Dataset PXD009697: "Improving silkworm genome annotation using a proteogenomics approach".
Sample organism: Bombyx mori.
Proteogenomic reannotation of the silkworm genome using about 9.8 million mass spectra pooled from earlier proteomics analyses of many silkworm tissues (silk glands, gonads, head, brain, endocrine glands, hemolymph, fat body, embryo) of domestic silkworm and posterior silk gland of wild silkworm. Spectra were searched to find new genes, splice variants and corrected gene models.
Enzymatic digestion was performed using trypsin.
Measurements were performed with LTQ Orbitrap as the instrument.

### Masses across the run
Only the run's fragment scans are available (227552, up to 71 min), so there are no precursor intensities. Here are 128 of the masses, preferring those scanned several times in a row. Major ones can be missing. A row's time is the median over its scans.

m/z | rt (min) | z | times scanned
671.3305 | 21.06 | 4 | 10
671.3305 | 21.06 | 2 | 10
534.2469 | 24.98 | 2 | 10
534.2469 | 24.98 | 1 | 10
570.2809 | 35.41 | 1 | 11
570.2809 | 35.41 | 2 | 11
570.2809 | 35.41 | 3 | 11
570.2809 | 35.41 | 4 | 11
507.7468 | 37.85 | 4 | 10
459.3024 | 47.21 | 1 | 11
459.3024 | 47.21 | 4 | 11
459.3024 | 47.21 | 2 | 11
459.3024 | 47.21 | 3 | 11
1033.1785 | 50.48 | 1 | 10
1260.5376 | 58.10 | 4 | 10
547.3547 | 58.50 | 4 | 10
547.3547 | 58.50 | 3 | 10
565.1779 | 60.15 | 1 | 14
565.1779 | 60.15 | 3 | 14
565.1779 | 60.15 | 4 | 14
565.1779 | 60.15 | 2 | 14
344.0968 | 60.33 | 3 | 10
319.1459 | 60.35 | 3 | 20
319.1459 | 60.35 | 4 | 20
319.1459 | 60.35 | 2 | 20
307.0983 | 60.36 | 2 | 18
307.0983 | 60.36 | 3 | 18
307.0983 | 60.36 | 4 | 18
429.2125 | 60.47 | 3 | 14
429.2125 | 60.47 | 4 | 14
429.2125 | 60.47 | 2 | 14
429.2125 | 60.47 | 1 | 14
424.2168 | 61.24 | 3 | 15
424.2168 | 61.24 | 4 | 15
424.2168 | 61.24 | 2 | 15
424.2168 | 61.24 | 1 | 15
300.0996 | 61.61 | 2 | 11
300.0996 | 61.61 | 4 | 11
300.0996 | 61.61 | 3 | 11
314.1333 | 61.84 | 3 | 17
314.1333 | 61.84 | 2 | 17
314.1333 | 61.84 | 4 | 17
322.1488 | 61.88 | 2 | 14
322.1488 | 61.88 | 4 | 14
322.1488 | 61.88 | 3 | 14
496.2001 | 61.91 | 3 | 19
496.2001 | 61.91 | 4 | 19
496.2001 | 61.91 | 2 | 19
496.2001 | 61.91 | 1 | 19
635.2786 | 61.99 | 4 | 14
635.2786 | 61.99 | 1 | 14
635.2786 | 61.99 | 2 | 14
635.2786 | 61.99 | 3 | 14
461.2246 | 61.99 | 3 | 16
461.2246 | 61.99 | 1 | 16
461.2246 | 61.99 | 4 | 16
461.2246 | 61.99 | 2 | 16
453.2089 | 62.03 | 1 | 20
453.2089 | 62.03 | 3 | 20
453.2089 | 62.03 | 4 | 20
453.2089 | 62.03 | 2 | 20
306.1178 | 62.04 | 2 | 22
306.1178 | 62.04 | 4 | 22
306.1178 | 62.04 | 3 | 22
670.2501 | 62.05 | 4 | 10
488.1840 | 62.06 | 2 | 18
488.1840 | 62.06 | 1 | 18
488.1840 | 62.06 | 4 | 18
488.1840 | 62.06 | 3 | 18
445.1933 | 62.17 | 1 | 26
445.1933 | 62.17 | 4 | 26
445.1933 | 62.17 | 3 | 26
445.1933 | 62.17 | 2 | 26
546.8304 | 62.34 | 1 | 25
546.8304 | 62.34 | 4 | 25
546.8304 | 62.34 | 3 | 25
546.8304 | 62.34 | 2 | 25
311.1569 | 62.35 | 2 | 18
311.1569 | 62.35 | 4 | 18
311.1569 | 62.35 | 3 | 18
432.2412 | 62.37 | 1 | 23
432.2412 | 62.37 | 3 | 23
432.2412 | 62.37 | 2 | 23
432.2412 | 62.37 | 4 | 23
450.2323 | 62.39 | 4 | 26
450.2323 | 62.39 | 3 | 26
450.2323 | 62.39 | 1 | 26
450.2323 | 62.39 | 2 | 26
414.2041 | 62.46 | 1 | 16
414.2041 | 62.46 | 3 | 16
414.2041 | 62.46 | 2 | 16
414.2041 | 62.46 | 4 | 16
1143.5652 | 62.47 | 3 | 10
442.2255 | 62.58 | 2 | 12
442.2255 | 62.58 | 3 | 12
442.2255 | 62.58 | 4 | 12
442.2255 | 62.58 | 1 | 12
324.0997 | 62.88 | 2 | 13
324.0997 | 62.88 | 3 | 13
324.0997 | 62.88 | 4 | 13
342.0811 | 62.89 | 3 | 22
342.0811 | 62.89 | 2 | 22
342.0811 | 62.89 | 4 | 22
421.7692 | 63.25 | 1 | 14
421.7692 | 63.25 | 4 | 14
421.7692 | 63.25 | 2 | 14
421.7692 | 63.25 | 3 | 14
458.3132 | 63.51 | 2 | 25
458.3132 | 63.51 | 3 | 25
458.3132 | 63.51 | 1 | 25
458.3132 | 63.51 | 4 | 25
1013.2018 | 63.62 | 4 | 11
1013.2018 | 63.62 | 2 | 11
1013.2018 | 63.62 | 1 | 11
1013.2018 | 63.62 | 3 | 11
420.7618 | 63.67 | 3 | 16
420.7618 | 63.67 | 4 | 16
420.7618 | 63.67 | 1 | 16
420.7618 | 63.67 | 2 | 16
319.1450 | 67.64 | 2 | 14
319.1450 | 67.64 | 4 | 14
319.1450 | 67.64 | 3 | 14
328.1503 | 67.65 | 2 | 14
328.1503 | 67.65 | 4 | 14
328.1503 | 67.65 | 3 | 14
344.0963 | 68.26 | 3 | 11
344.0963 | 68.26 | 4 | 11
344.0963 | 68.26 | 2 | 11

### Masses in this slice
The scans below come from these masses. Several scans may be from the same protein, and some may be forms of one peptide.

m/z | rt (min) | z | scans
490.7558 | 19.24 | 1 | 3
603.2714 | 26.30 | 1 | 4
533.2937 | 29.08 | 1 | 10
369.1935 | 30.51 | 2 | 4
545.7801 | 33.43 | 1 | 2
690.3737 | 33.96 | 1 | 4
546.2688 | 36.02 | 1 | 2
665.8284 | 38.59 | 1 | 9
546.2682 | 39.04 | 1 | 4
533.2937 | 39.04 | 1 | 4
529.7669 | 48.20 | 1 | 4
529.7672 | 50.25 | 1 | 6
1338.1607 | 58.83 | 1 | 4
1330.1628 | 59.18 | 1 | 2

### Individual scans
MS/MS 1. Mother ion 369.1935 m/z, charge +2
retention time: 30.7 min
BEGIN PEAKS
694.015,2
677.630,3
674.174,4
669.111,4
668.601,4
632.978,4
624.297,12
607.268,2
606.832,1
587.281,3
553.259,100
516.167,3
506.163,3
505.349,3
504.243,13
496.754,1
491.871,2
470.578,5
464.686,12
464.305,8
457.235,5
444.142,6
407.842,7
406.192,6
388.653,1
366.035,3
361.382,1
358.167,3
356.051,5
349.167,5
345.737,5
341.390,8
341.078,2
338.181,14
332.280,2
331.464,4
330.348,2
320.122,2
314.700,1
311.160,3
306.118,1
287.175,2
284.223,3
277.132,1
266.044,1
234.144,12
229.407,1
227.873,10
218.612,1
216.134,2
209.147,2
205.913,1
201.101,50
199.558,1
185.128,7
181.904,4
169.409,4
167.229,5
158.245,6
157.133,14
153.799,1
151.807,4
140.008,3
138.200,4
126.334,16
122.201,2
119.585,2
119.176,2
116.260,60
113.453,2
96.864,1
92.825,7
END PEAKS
Assignment: IAFGDSK
Estimated confidence: 95%
From: Low molecular mass lipoprotein PBMHP-6 (P09334)
Matched peaks:
157.133: a2
185.128: b2
216.134: y2-H2O
234.144: y2
277.132: y5++
320.122: internal-FGD
349.167: y3
406.192: y4
504.243: b5
553.259: y5
607.268: y6-NH3
624.297: y6

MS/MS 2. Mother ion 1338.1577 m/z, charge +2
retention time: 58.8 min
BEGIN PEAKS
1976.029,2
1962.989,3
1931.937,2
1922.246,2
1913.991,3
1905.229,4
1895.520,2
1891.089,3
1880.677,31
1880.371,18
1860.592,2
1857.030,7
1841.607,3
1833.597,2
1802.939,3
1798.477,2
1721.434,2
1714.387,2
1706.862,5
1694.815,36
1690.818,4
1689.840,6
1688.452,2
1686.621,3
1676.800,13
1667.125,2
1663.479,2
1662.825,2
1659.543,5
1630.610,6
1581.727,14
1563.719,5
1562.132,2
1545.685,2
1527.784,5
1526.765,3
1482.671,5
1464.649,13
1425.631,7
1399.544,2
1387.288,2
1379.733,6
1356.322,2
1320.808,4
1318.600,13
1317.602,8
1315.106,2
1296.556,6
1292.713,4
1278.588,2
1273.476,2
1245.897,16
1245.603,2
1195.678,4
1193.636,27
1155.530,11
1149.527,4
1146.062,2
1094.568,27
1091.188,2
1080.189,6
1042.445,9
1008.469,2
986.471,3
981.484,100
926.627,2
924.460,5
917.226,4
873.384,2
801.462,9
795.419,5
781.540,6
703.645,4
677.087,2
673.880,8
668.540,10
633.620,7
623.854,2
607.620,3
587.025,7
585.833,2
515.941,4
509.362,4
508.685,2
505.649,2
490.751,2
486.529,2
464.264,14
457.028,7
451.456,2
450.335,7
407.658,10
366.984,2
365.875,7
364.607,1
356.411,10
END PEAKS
Assignment: TDDVLAEQ[Deamidated]LYM[Oxidation]SVVIGEYETAIAK
Estimated confidence: 85%
From: Low molecular mass lipoprotein PBMHP-6 (P09334)
Matched peaks:
795.419: y7
873.384: b8
924.460: y8
981.484: y9
986.471: b9
1094.568: y10
1149.527: b10
1193.636: y11
1292.713: y12
1296.556: b11
1379.733: y13
1464.649: b13-H2O
1482.671: b13
1526.765: y14
1563.719: b14-H2O
1581.727: b14
1676.800: b15-H2O
1689.840: y15
1694.815: b15
1802.939: y16
1931.937: y17

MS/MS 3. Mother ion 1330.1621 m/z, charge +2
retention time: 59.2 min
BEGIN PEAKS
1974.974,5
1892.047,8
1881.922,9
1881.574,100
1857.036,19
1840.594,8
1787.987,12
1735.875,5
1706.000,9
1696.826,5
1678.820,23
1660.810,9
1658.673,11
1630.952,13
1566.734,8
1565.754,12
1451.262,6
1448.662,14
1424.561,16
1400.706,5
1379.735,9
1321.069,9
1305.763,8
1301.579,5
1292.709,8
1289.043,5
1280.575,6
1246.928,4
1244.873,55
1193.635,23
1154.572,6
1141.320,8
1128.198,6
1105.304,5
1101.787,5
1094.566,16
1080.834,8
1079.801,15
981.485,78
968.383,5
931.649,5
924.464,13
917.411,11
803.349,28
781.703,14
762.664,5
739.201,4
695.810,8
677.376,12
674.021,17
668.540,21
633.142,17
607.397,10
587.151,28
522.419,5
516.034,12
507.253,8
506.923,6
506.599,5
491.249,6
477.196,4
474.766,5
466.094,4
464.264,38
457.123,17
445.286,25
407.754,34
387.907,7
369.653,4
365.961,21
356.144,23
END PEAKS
Assignment: TDDVLAEQ[Deamidated]LYMSVVIGEYETAIAK
Estimated confidence: 40%
Also possible: TDDVLAEQLYMSVVIGEYETAIAK as its M+1 isotope 25%
From: Low molecular mass lipoprotein PBMHP-6 (P09334), if the peptide is right
Matched peaks, assuming the first:
924.464: y8
981.485: y9
1094.566: y10
1193.635: y11
1280.575: b11
1292.709: y12
1379.735: y13
1448.662: b13-H2O
1565.754: b14
1660.810: b15-H2O
1678.820: b15

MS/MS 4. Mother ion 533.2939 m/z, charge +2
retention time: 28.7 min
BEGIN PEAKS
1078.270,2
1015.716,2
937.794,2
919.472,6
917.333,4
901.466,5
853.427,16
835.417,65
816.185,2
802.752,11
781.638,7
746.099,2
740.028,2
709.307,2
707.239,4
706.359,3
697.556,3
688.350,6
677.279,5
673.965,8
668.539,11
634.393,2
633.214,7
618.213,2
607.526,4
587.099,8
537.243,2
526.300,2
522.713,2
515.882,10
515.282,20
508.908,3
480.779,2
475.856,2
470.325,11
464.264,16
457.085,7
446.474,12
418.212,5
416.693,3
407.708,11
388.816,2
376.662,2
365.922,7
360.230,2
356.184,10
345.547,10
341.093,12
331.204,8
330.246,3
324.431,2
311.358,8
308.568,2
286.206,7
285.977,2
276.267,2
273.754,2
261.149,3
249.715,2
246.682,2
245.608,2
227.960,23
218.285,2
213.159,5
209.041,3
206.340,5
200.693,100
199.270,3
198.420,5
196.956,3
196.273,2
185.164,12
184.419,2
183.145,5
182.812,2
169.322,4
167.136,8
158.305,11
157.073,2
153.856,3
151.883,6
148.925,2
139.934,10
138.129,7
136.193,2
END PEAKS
Assignment: no peptide assigned

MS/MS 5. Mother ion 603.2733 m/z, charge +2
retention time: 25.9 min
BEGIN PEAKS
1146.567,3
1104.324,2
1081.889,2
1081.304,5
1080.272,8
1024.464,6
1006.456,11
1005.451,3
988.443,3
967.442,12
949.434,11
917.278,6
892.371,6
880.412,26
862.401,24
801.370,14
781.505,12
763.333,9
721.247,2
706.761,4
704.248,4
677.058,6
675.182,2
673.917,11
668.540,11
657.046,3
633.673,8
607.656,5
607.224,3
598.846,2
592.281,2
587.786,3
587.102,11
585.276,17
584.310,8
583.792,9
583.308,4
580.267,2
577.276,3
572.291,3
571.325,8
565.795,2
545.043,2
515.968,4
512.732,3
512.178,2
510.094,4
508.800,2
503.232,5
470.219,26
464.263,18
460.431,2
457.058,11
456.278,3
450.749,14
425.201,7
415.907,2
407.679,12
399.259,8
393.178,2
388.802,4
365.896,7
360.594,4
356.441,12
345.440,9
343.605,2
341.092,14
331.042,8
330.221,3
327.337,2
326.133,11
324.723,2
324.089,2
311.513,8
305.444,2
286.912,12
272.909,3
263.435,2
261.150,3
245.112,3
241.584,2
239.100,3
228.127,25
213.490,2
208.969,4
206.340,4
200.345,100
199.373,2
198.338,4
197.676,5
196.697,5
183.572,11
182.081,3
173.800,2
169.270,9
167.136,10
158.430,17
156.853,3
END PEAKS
Assignment: EALGHSGEVSGY
Estimated confidence: 99%
From: Low molecular mass lipoprotein PBMHP-6 (P09334)
Matched peaks:
182.081: y1
239.100: y2
326.133: y3
425.201: y4
503.232: y10++
512.732: b11++
577.276: b6-H2O
763.333: b8-H2O
862.401: b9-H2O
880.412: b9
892.371: y9
949.434: b10-H2O
967.442: b10
1005.451: y10
1006.456: b11-H2O
1024.464: b11

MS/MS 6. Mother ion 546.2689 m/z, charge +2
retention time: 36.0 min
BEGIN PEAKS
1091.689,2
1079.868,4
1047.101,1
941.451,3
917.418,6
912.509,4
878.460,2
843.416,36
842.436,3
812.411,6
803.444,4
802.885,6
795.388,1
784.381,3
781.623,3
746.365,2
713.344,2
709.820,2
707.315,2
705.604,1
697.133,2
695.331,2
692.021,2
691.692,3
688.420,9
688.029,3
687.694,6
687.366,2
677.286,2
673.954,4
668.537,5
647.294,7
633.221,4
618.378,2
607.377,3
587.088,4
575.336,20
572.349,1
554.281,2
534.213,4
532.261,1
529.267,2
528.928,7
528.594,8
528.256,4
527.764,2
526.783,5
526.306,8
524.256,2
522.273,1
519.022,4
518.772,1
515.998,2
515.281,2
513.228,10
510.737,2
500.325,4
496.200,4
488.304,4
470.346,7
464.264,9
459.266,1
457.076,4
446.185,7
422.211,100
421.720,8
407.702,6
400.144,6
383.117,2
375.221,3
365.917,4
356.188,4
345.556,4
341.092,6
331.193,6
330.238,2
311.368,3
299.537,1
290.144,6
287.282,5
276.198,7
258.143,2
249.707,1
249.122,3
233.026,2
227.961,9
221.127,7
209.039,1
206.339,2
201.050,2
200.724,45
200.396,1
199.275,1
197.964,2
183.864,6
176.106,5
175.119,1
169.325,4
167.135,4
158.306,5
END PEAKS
Assignment: FTPVLEN[Deamidated]N[Deamidated]R
Estimated confidence: 99%
From: Low molecular mass lipoprotein PBMHP-6 (P09334)
Matched peaks:
175.119: y1
221.127: a2
249.122: b2
290.144: y2
422.211: y7++
534.213: y4
554.281: internal-PVLEN[Deamidated]
647.294: y5
687.366: b6
746.365: y6
784.381: b7-H2O
843.416: y7
917.418: b8

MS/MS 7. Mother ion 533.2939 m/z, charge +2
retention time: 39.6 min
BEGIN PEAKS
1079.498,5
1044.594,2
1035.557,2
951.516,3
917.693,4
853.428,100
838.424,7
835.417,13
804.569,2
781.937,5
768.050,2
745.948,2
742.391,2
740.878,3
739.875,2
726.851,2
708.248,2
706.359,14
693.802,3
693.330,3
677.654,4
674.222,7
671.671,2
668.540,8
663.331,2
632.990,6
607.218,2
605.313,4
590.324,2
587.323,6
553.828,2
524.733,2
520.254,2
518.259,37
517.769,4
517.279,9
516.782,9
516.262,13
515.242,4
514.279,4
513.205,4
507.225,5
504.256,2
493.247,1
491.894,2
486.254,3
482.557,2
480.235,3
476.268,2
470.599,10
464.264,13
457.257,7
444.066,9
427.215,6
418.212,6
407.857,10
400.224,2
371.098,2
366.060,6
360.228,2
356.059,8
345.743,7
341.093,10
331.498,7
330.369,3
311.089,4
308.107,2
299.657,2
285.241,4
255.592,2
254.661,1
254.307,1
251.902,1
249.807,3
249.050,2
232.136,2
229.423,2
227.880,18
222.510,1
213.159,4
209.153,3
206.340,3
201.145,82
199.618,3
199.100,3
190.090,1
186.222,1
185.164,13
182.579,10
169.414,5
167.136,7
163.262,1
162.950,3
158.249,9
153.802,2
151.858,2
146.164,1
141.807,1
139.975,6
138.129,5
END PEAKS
Assignment: VIFTEQ[Deamidated]TVK
Estimated confidence: 85%
From: Low molecular mass lipoprotein PBMHP-6 (P09334)
Matched peaks:
185.164: a2
213.159: b2
360.228: b3
418.212: y7-H2O++
427.215: y7++
476.268: y4
605.313: y5
706.359: y6
835.417: y7-H2O
853.428: y7

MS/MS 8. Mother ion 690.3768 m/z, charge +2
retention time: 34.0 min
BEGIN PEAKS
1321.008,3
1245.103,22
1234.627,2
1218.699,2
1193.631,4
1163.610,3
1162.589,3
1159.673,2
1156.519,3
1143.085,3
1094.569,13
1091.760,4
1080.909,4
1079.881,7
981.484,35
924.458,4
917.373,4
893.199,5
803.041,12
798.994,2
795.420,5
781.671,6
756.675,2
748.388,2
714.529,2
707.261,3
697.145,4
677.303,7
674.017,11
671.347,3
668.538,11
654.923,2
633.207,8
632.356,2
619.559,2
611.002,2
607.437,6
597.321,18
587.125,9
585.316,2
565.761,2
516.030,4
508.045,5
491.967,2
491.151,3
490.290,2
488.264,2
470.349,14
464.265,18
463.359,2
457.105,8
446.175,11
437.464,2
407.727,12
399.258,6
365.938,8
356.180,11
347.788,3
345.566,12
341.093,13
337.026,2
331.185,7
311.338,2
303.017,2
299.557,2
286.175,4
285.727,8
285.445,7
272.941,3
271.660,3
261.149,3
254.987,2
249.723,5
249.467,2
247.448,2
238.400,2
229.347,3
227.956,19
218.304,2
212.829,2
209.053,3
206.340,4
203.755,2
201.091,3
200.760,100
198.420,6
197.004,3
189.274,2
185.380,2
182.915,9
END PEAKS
Against scan 2, the neutral mass is about 1295.56 Da lighter. Recurring here: that scan's y7, y8, y9, y10 and y11. Shifted by that mass: that scan's b15 to 399.258 (b4 here).
Assignment: SVVIGEYETAIAK
Estimated confidence: 99%
From: Low molecular mass lipoprotein PBMHP-6 (P09334)
Matched peaks:
286.175: b3
399.258: b4
585.316: b6
597.321: y11++
632.356: y6
748.388: b7
795.420: y7
924.458: y8
981.484: y9
1094.569: y10
1162.589: b11
1193.631: y11

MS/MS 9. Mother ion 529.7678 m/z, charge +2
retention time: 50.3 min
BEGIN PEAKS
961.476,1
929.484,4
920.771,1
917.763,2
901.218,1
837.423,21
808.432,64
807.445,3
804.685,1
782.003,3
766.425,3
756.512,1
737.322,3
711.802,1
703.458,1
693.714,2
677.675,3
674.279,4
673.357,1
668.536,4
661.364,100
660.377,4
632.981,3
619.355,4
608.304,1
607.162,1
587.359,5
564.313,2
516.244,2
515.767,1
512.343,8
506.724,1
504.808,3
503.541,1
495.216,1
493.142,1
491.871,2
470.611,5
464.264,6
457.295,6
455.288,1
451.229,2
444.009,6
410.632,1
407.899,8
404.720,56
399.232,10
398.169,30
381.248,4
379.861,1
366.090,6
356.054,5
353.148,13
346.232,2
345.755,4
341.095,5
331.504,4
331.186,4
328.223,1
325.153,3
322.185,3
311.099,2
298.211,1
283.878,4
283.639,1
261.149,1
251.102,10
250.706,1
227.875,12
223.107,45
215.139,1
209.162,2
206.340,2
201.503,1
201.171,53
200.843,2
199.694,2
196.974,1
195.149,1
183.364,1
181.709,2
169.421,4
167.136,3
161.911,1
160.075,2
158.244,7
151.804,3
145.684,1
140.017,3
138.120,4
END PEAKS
Assignment: SYFPIQ[Deamidated]FR
Estimated confidence: 95%
From: Low molecular mass lipoprotein PBMHP-6 (P09334)
Matched peaks:
223.107: a2
251.102: b2
322.185: y2
331.186: y5++
398.169: b3
404.720: y6++
451.229: y3
564.313: y4
608.304: b5
661.364: y5
808.432: y6

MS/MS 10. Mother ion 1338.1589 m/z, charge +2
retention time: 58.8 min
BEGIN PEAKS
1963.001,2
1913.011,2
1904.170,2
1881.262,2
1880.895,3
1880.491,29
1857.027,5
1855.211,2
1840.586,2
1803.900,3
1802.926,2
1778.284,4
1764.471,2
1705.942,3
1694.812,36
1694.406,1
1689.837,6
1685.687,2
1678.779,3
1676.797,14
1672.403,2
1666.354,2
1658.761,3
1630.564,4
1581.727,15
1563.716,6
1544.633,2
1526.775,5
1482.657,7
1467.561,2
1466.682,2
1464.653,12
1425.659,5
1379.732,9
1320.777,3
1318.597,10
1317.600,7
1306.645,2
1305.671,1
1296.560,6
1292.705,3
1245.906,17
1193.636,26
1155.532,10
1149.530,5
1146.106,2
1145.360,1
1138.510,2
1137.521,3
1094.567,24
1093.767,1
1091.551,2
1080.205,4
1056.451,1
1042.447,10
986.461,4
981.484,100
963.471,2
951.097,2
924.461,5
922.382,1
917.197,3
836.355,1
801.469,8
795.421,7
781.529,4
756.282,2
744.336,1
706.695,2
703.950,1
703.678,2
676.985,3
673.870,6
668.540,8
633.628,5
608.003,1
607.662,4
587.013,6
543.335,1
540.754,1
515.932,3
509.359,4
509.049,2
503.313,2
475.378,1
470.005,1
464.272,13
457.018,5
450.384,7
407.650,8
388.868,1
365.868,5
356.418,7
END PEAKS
Same precursor as scan 2 and at about the same time. The peaks in common include scan 2's y9, y10, y11, y12, y13, y14, y15 and y16.
Assignment: TDDVLAEQ[Deamidated]LYM[Oxidation]SVVIGEYETAIAK
Estimated confidence: 95%
From: Low molecular mass lipoprotein PBMHP-6 (P09334)
Matched peaks:
503.313: y5
744.336: b7
795.421: y7
924.461: y8
963.471: y9-H2O
981.484: y9
986.461: b9
1094.567: y10
1149.530: b10
1193.636: y11
1292.705: y12
1296.560: b11
1379.732: y13
1464.653: b13-H2O
1482.657: b13
1526.775: y14
1563.716: b14-H2O
1581.727: b14
1676.797: b15-H2O
1689.837: y15
1694.812: b15
1802.926: y16
1880.895: b17

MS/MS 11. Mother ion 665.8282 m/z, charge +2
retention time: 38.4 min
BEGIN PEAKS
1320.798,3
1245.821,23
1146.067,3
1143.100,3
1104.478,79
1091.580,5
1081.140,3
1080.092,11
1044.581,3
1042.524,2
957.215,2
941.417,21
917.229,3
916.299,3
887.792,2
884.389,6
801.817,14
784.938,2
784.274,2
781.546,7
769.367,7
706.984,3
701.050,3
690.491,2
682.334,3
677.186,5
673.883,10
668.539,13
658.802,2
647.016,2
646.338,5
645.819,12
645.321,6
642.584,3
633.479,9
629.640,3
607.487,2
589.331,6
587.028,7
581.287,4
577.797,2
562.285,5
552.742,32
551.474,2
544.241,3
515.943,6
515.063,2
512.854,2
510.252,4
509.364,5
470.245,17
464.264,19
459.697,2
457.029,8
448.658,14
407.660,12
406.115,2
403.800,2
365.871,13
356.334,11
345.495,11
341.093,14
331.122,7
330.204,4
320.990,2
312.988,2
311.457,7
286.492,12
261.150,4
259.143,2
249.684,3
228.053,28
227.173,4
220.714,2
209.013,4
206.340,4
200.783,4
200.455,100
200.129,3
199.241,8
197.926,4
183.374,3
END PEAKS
Assignment: IIYGDSTADTFK
Estimated confidence: 99%
From: Low molecular mass lipoprotein PBMHP-6 (P09334)
Matched peaks:
227.173: b2
510.252: y4
552.742: y10++
562.285: b5
581.287: y5
682.334: y6
769.367: y7
884.389: y8
941.417: y9
1104.478: y10

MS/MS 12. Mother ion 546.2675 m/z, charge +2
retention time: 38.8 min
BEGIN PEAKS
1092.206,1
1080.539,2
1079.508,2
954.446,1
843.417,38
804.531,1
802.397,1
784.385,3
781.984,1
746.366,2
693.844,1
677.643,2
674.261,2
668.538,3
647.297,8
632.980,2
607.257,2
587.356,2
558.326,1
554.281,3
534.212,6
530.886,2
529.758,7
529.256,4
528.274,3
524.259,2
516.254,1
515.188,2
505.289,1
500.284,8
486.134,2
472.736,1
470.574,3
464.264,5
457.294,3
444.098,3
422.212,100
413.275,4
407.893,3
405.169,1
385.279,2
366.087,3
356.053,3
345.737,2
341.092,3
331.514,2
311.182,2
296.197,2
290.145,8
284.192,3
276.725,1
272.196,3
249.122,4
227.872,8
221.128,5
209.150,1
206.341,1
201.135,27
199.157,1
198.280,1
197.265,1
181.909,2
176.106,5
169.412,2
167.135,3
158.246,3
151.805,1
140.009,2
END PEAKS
Same precursor as scan 6, but 3 min later. Recurring here: scan 6's b2, y2, y4, y5, y6, y7 and y7++.
Assignment: FTPVLEN[Deamidated]N[Deamidated]R
Estimated confidence: 99%
From: Low molecular mass lipoprotein PBMHP-6 (P09334)
Matched peaks:
221.128: a2
249.122: b2
290.145: y2
405.169: y3
422.212: y7++
472.736: y8++
534.212: y4
554.281: internal-PVLEN[Deamidated]
558.326: b5
647.297: y5
746.366: y6
784.385: b7-H2O
802.397: b7
843.417: y7

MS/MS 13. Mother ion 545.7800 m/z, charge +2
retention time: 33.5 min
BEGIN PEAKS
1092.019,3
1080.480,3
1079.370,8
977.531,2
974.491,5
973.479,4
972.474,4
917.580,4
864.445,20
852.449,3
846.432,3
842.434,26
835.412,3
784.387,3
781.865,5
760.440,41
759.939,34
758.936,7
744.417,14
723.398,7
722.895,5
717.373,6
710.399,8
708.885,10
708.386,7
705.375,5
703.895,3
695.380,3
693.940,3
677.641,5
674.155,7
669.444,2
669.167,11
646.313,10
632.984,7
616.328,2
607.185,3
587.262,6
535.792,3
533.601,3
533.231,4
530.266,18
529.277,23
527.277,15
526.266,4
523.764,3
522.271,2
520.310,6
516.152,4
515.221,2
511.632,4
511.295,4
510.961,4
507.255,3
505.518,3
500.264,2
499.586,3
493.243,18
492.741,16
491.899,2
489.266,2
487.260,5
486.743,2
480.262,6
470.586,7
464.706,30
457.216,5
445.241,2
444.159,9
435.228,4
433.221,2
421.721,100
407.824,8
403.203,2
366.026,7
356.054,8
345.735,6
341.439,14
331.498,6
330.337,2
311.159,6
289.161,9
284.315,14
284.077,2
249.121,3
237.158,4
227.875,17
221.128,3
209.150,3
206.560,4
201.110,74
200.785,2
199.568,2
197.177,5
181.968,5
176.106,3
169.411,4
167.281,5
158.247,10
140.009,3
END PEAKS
Compared with scan 12, the neutral mass is about 0.98 Da lighter. The peaks in common include scan 12's b2. Moved by the same mass, divided by the ion's charge: that scan's y2 to 289.161, y4 to 533.231, y5 to 646.313, y7 to 842.434, y7++ to 421.721.
Assignment: FTPVLEN[Deamidated]NR
Estimated confidence: 70%
From: Low molecular mass lipoprotein PBMHP-6 (P09334), if the peptide is right
Matched peaks:
221.128: a2
249.121: b2
289.161: y2
421.721: y7++
445.241: b4
515.221: y4-H2O
533.231: y4
646.313: y5
784.387: b7-H2O
842.434: y7

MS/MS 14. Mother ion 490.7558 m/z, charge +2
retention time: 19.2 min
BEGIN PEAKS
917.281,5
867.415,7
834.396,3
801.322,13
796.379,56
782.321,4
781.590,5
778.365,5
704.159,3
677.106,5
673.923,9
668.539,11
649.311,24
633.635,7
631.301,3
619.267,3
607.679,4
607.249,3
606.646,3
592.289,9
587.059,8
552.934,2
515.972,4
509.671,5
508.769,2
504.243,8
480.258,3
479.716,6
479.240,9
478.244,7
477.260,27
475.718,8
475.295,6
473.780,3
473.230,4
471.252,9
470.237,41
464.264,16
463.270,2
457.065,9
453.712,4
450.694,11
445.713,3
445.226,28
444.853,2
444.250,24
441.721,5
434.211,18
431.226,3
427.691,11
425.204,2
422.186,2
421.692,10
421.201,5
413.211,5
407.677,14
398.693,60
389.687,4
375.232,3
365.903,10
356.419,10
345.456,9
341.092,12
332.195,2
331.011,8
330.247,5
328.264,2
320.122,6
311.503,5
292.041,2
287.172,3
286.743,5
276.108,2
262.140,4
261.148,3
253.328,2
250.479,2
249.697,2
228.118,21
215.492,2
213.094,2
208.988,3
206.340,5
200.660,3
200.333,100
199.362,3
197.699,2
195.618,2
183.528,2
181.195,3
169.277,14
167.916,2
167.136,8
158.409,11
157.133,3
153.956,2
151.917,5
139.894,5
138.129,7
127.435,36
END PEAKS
Compared with scan 1, the neutral mass is about 243.12 Da heavier. Recurring here: scan 1's b5. Shifted by that mass, divided by the ion's charge: scan 1's y2 to 477.260 (y4 here), y3 to 592.289 (y5 here), y4 to 649.311 (y6 here), y5 to 796.379 (y7 here), y5++ to 398.693 (y7++ here).
Assignment: IAFGDSKDK
Estimated confidence: 99%
From: Low molecular mass lipoprotein PBMHP-6 (P09334)
Matched peaks:
157.133: a2
262.140: y2
320.122: internal-FGD
332.195: b3
389.687: y7-H2O++
398.693: y7++
425.204: y8-H2O++
434.211: y8++
477.260: y4
504.243: b5
592.289: y5
631.301: y6-H2O
649.311: y6
778.365: y7-H2O
796.379: y7
834.396: b8
867.415: y8

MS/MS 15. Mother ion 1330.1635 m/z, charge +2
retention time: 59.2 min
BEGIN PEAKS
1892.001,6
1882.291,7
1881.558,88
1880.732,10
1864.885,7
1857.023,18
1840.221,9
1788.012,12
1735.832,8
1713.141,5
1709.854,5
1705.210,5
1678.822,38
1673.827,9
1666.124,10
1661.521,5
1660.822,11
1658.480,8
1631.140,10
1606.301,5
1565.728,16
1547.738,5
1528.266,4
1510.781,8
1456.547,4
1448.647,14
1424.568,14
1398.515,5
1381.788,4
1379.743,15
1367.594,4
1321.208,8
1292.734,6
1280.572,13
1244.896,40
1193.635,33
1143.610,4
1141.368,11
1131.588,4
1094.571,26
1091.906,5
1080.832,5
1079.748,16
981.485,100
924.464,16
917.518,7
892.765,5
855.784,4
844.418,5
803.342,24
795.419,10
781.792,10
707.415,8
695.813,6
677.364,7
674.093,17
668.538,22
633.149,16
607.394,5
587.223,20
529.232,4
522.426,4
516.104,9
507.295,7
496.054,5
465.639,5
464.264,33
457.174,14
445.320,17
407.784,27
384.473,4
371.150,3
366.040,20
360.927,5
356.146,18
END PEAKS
Compared with scan 2, this peptide measures about 15.99 Da lighter. The peaks in common include scan 2's y7, y8, y9, y10, y11, y12 and y13. Shifted by that mass: that scan's b11 to 1280.572, b14 to 1565.728, b15 to 1678.822, y14 to 1510.781, y15 to 1673.827.
Assignment: TDDVLAEQ[Deamidated]LYMSVVIGEYETAIAK
Estimated confidence: 70%
Also possible: TDDVLAEQLYMSVVIGEYETAIAK as its M+1 isotope 15%
From: Low molecular mass lipoprotein PBMHP-6 (P09334), if the peptide is right
Matched peaks, assuming the first:
795.419: y7
924.464: y8
981.485: y9
1094.571: y10
1193.635: y11
1280.572: b11
1292.734: y12
1367.594: b12
1379.743: y13
1448.647: b13-H2O
1510.781: y14
1547.738: b14-H2O
1565.728: b14
1660.822: b15-H2O
1673.827: y15
1678.822: b15
1735.832: b16
1864.885: b17

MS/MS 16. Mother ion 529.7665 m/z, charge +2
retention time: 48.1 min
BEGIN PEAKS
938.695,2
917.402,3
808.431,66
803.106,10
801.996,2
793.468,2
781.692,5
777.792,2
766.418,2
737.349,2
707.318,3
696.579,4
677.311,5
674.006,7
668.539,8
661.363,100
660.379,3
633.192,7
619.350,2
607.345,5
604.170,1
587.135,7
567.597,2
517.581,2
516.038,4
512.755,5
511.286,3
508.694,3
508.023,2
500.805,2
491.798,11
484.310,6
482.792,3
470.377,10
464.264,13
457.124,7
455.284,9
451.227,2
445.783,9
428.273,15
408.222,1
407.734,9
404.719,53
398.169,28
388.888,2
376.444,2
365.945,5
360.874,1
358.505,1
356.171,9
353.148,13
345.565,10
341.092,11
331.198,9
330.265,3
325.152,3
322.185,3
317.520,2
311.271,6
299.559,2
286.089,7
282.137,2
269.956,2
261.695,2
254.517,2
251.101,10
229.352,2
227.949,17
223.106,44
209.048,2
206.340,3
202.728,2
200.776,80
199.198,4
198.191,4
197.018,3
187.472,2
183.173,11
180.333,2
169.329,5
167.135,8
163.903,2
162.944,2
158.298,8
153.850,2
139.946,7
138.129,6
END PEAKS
The same precursor as scan 9, but 2 min earlier. Shared peaks include that scan's b2, b3, y2, y3, y5, y6 and y6++.
Assignment: SYFPIQ[Deamidated]FR
Estimated confidence: 80%
From: Low molecular mass lipoprotein PBMHP-6 (P09334), if the peptide is right
Matched peaks:
223.106: a2
251.101: b2
322.185: y2
398.169: b3
404.719: y6++
451.227: y3
661.363: y5
737.349: b6
808.431: y6

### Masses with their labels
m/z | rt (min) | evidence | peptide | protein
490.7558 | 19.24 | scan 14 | IAFGDSKDK | Low molecular mass lipoprotein PBMHP-6 (P09334)
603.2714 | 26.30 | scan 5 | EALGHSGEVSGY | Low molecular mass lipoprotein PBMHP-6 (P09334)
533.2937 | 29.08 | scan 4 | no label | -
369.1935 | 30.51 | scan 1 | IAFGDSK | Low molecular mass lipoprotein PBMHP-6 (P09334)
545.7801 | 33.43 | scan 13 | FTPVLEN[Deamidated]NR (uncertain) | Low molecular mass lipoprotein PBMHP-6 (P09334), if the peptide is right
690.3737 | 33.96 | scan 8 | SVVIGEYETAIAK | Low molecular mass lipoprotein PBMHP-6 (P09334)
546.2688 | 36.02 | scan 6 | FTPVLEN[Deamidated]N[Deamidated]R | Low molecular mass lipoprotein PBMHP-6 (P09334)
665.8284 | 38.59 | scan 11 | IIYGDSTADTFK | Low molecular mass lipoprotein PBMHP-6 (P09334)
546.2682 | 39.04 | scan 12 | FTPVLEN[Deamidated]N[Deamidated]R | Low molecular mass lipoprotein PBMHP-6 (P09334)
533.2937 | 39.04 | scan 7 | VIFTEQ[Deamidated]TVK | Low molecular mass lipoprotein PBMHP-6 (P09334)
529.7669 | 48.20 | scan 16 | SYFPIQ[Deamidated]FR (uncertain) | Low molecular mass lipoprotein PBMHP-6 (P09334), if the peptide is right
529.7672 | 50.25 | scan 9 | SYFPIQ[Deamidated]FR | Low molecular mass lipoprotein PBMHP-6 (P09334)
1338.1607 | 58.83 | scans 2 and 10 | TDDVLAEQ[Deamidated]LYM[Oxidation]SVVIGEYETAIAK | Low molecular mass lipoprotein PBMHP-6 (P09334)
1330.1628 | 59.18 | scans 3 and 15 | TDDVLAEQ[Deamidated]LYMSVVIGEYETAIAK (uncertain) | Low molecular mass lipoprotein PBMHP-6 (P09334), if the peptide is right

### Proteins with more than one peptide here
- Scans 1, 2, 5, 6, 7, 8, 9, 10, 11, 12 and 14: 9 peptides of Low molecular mass lipoprotein PBMHP-6 (P09334). These scans cover residues 25-48, 94-110, 131-139, 148-156, 183-194 and 234-245 of its 256 residues. Scans 3, 13, 15 and 16 may belong here too.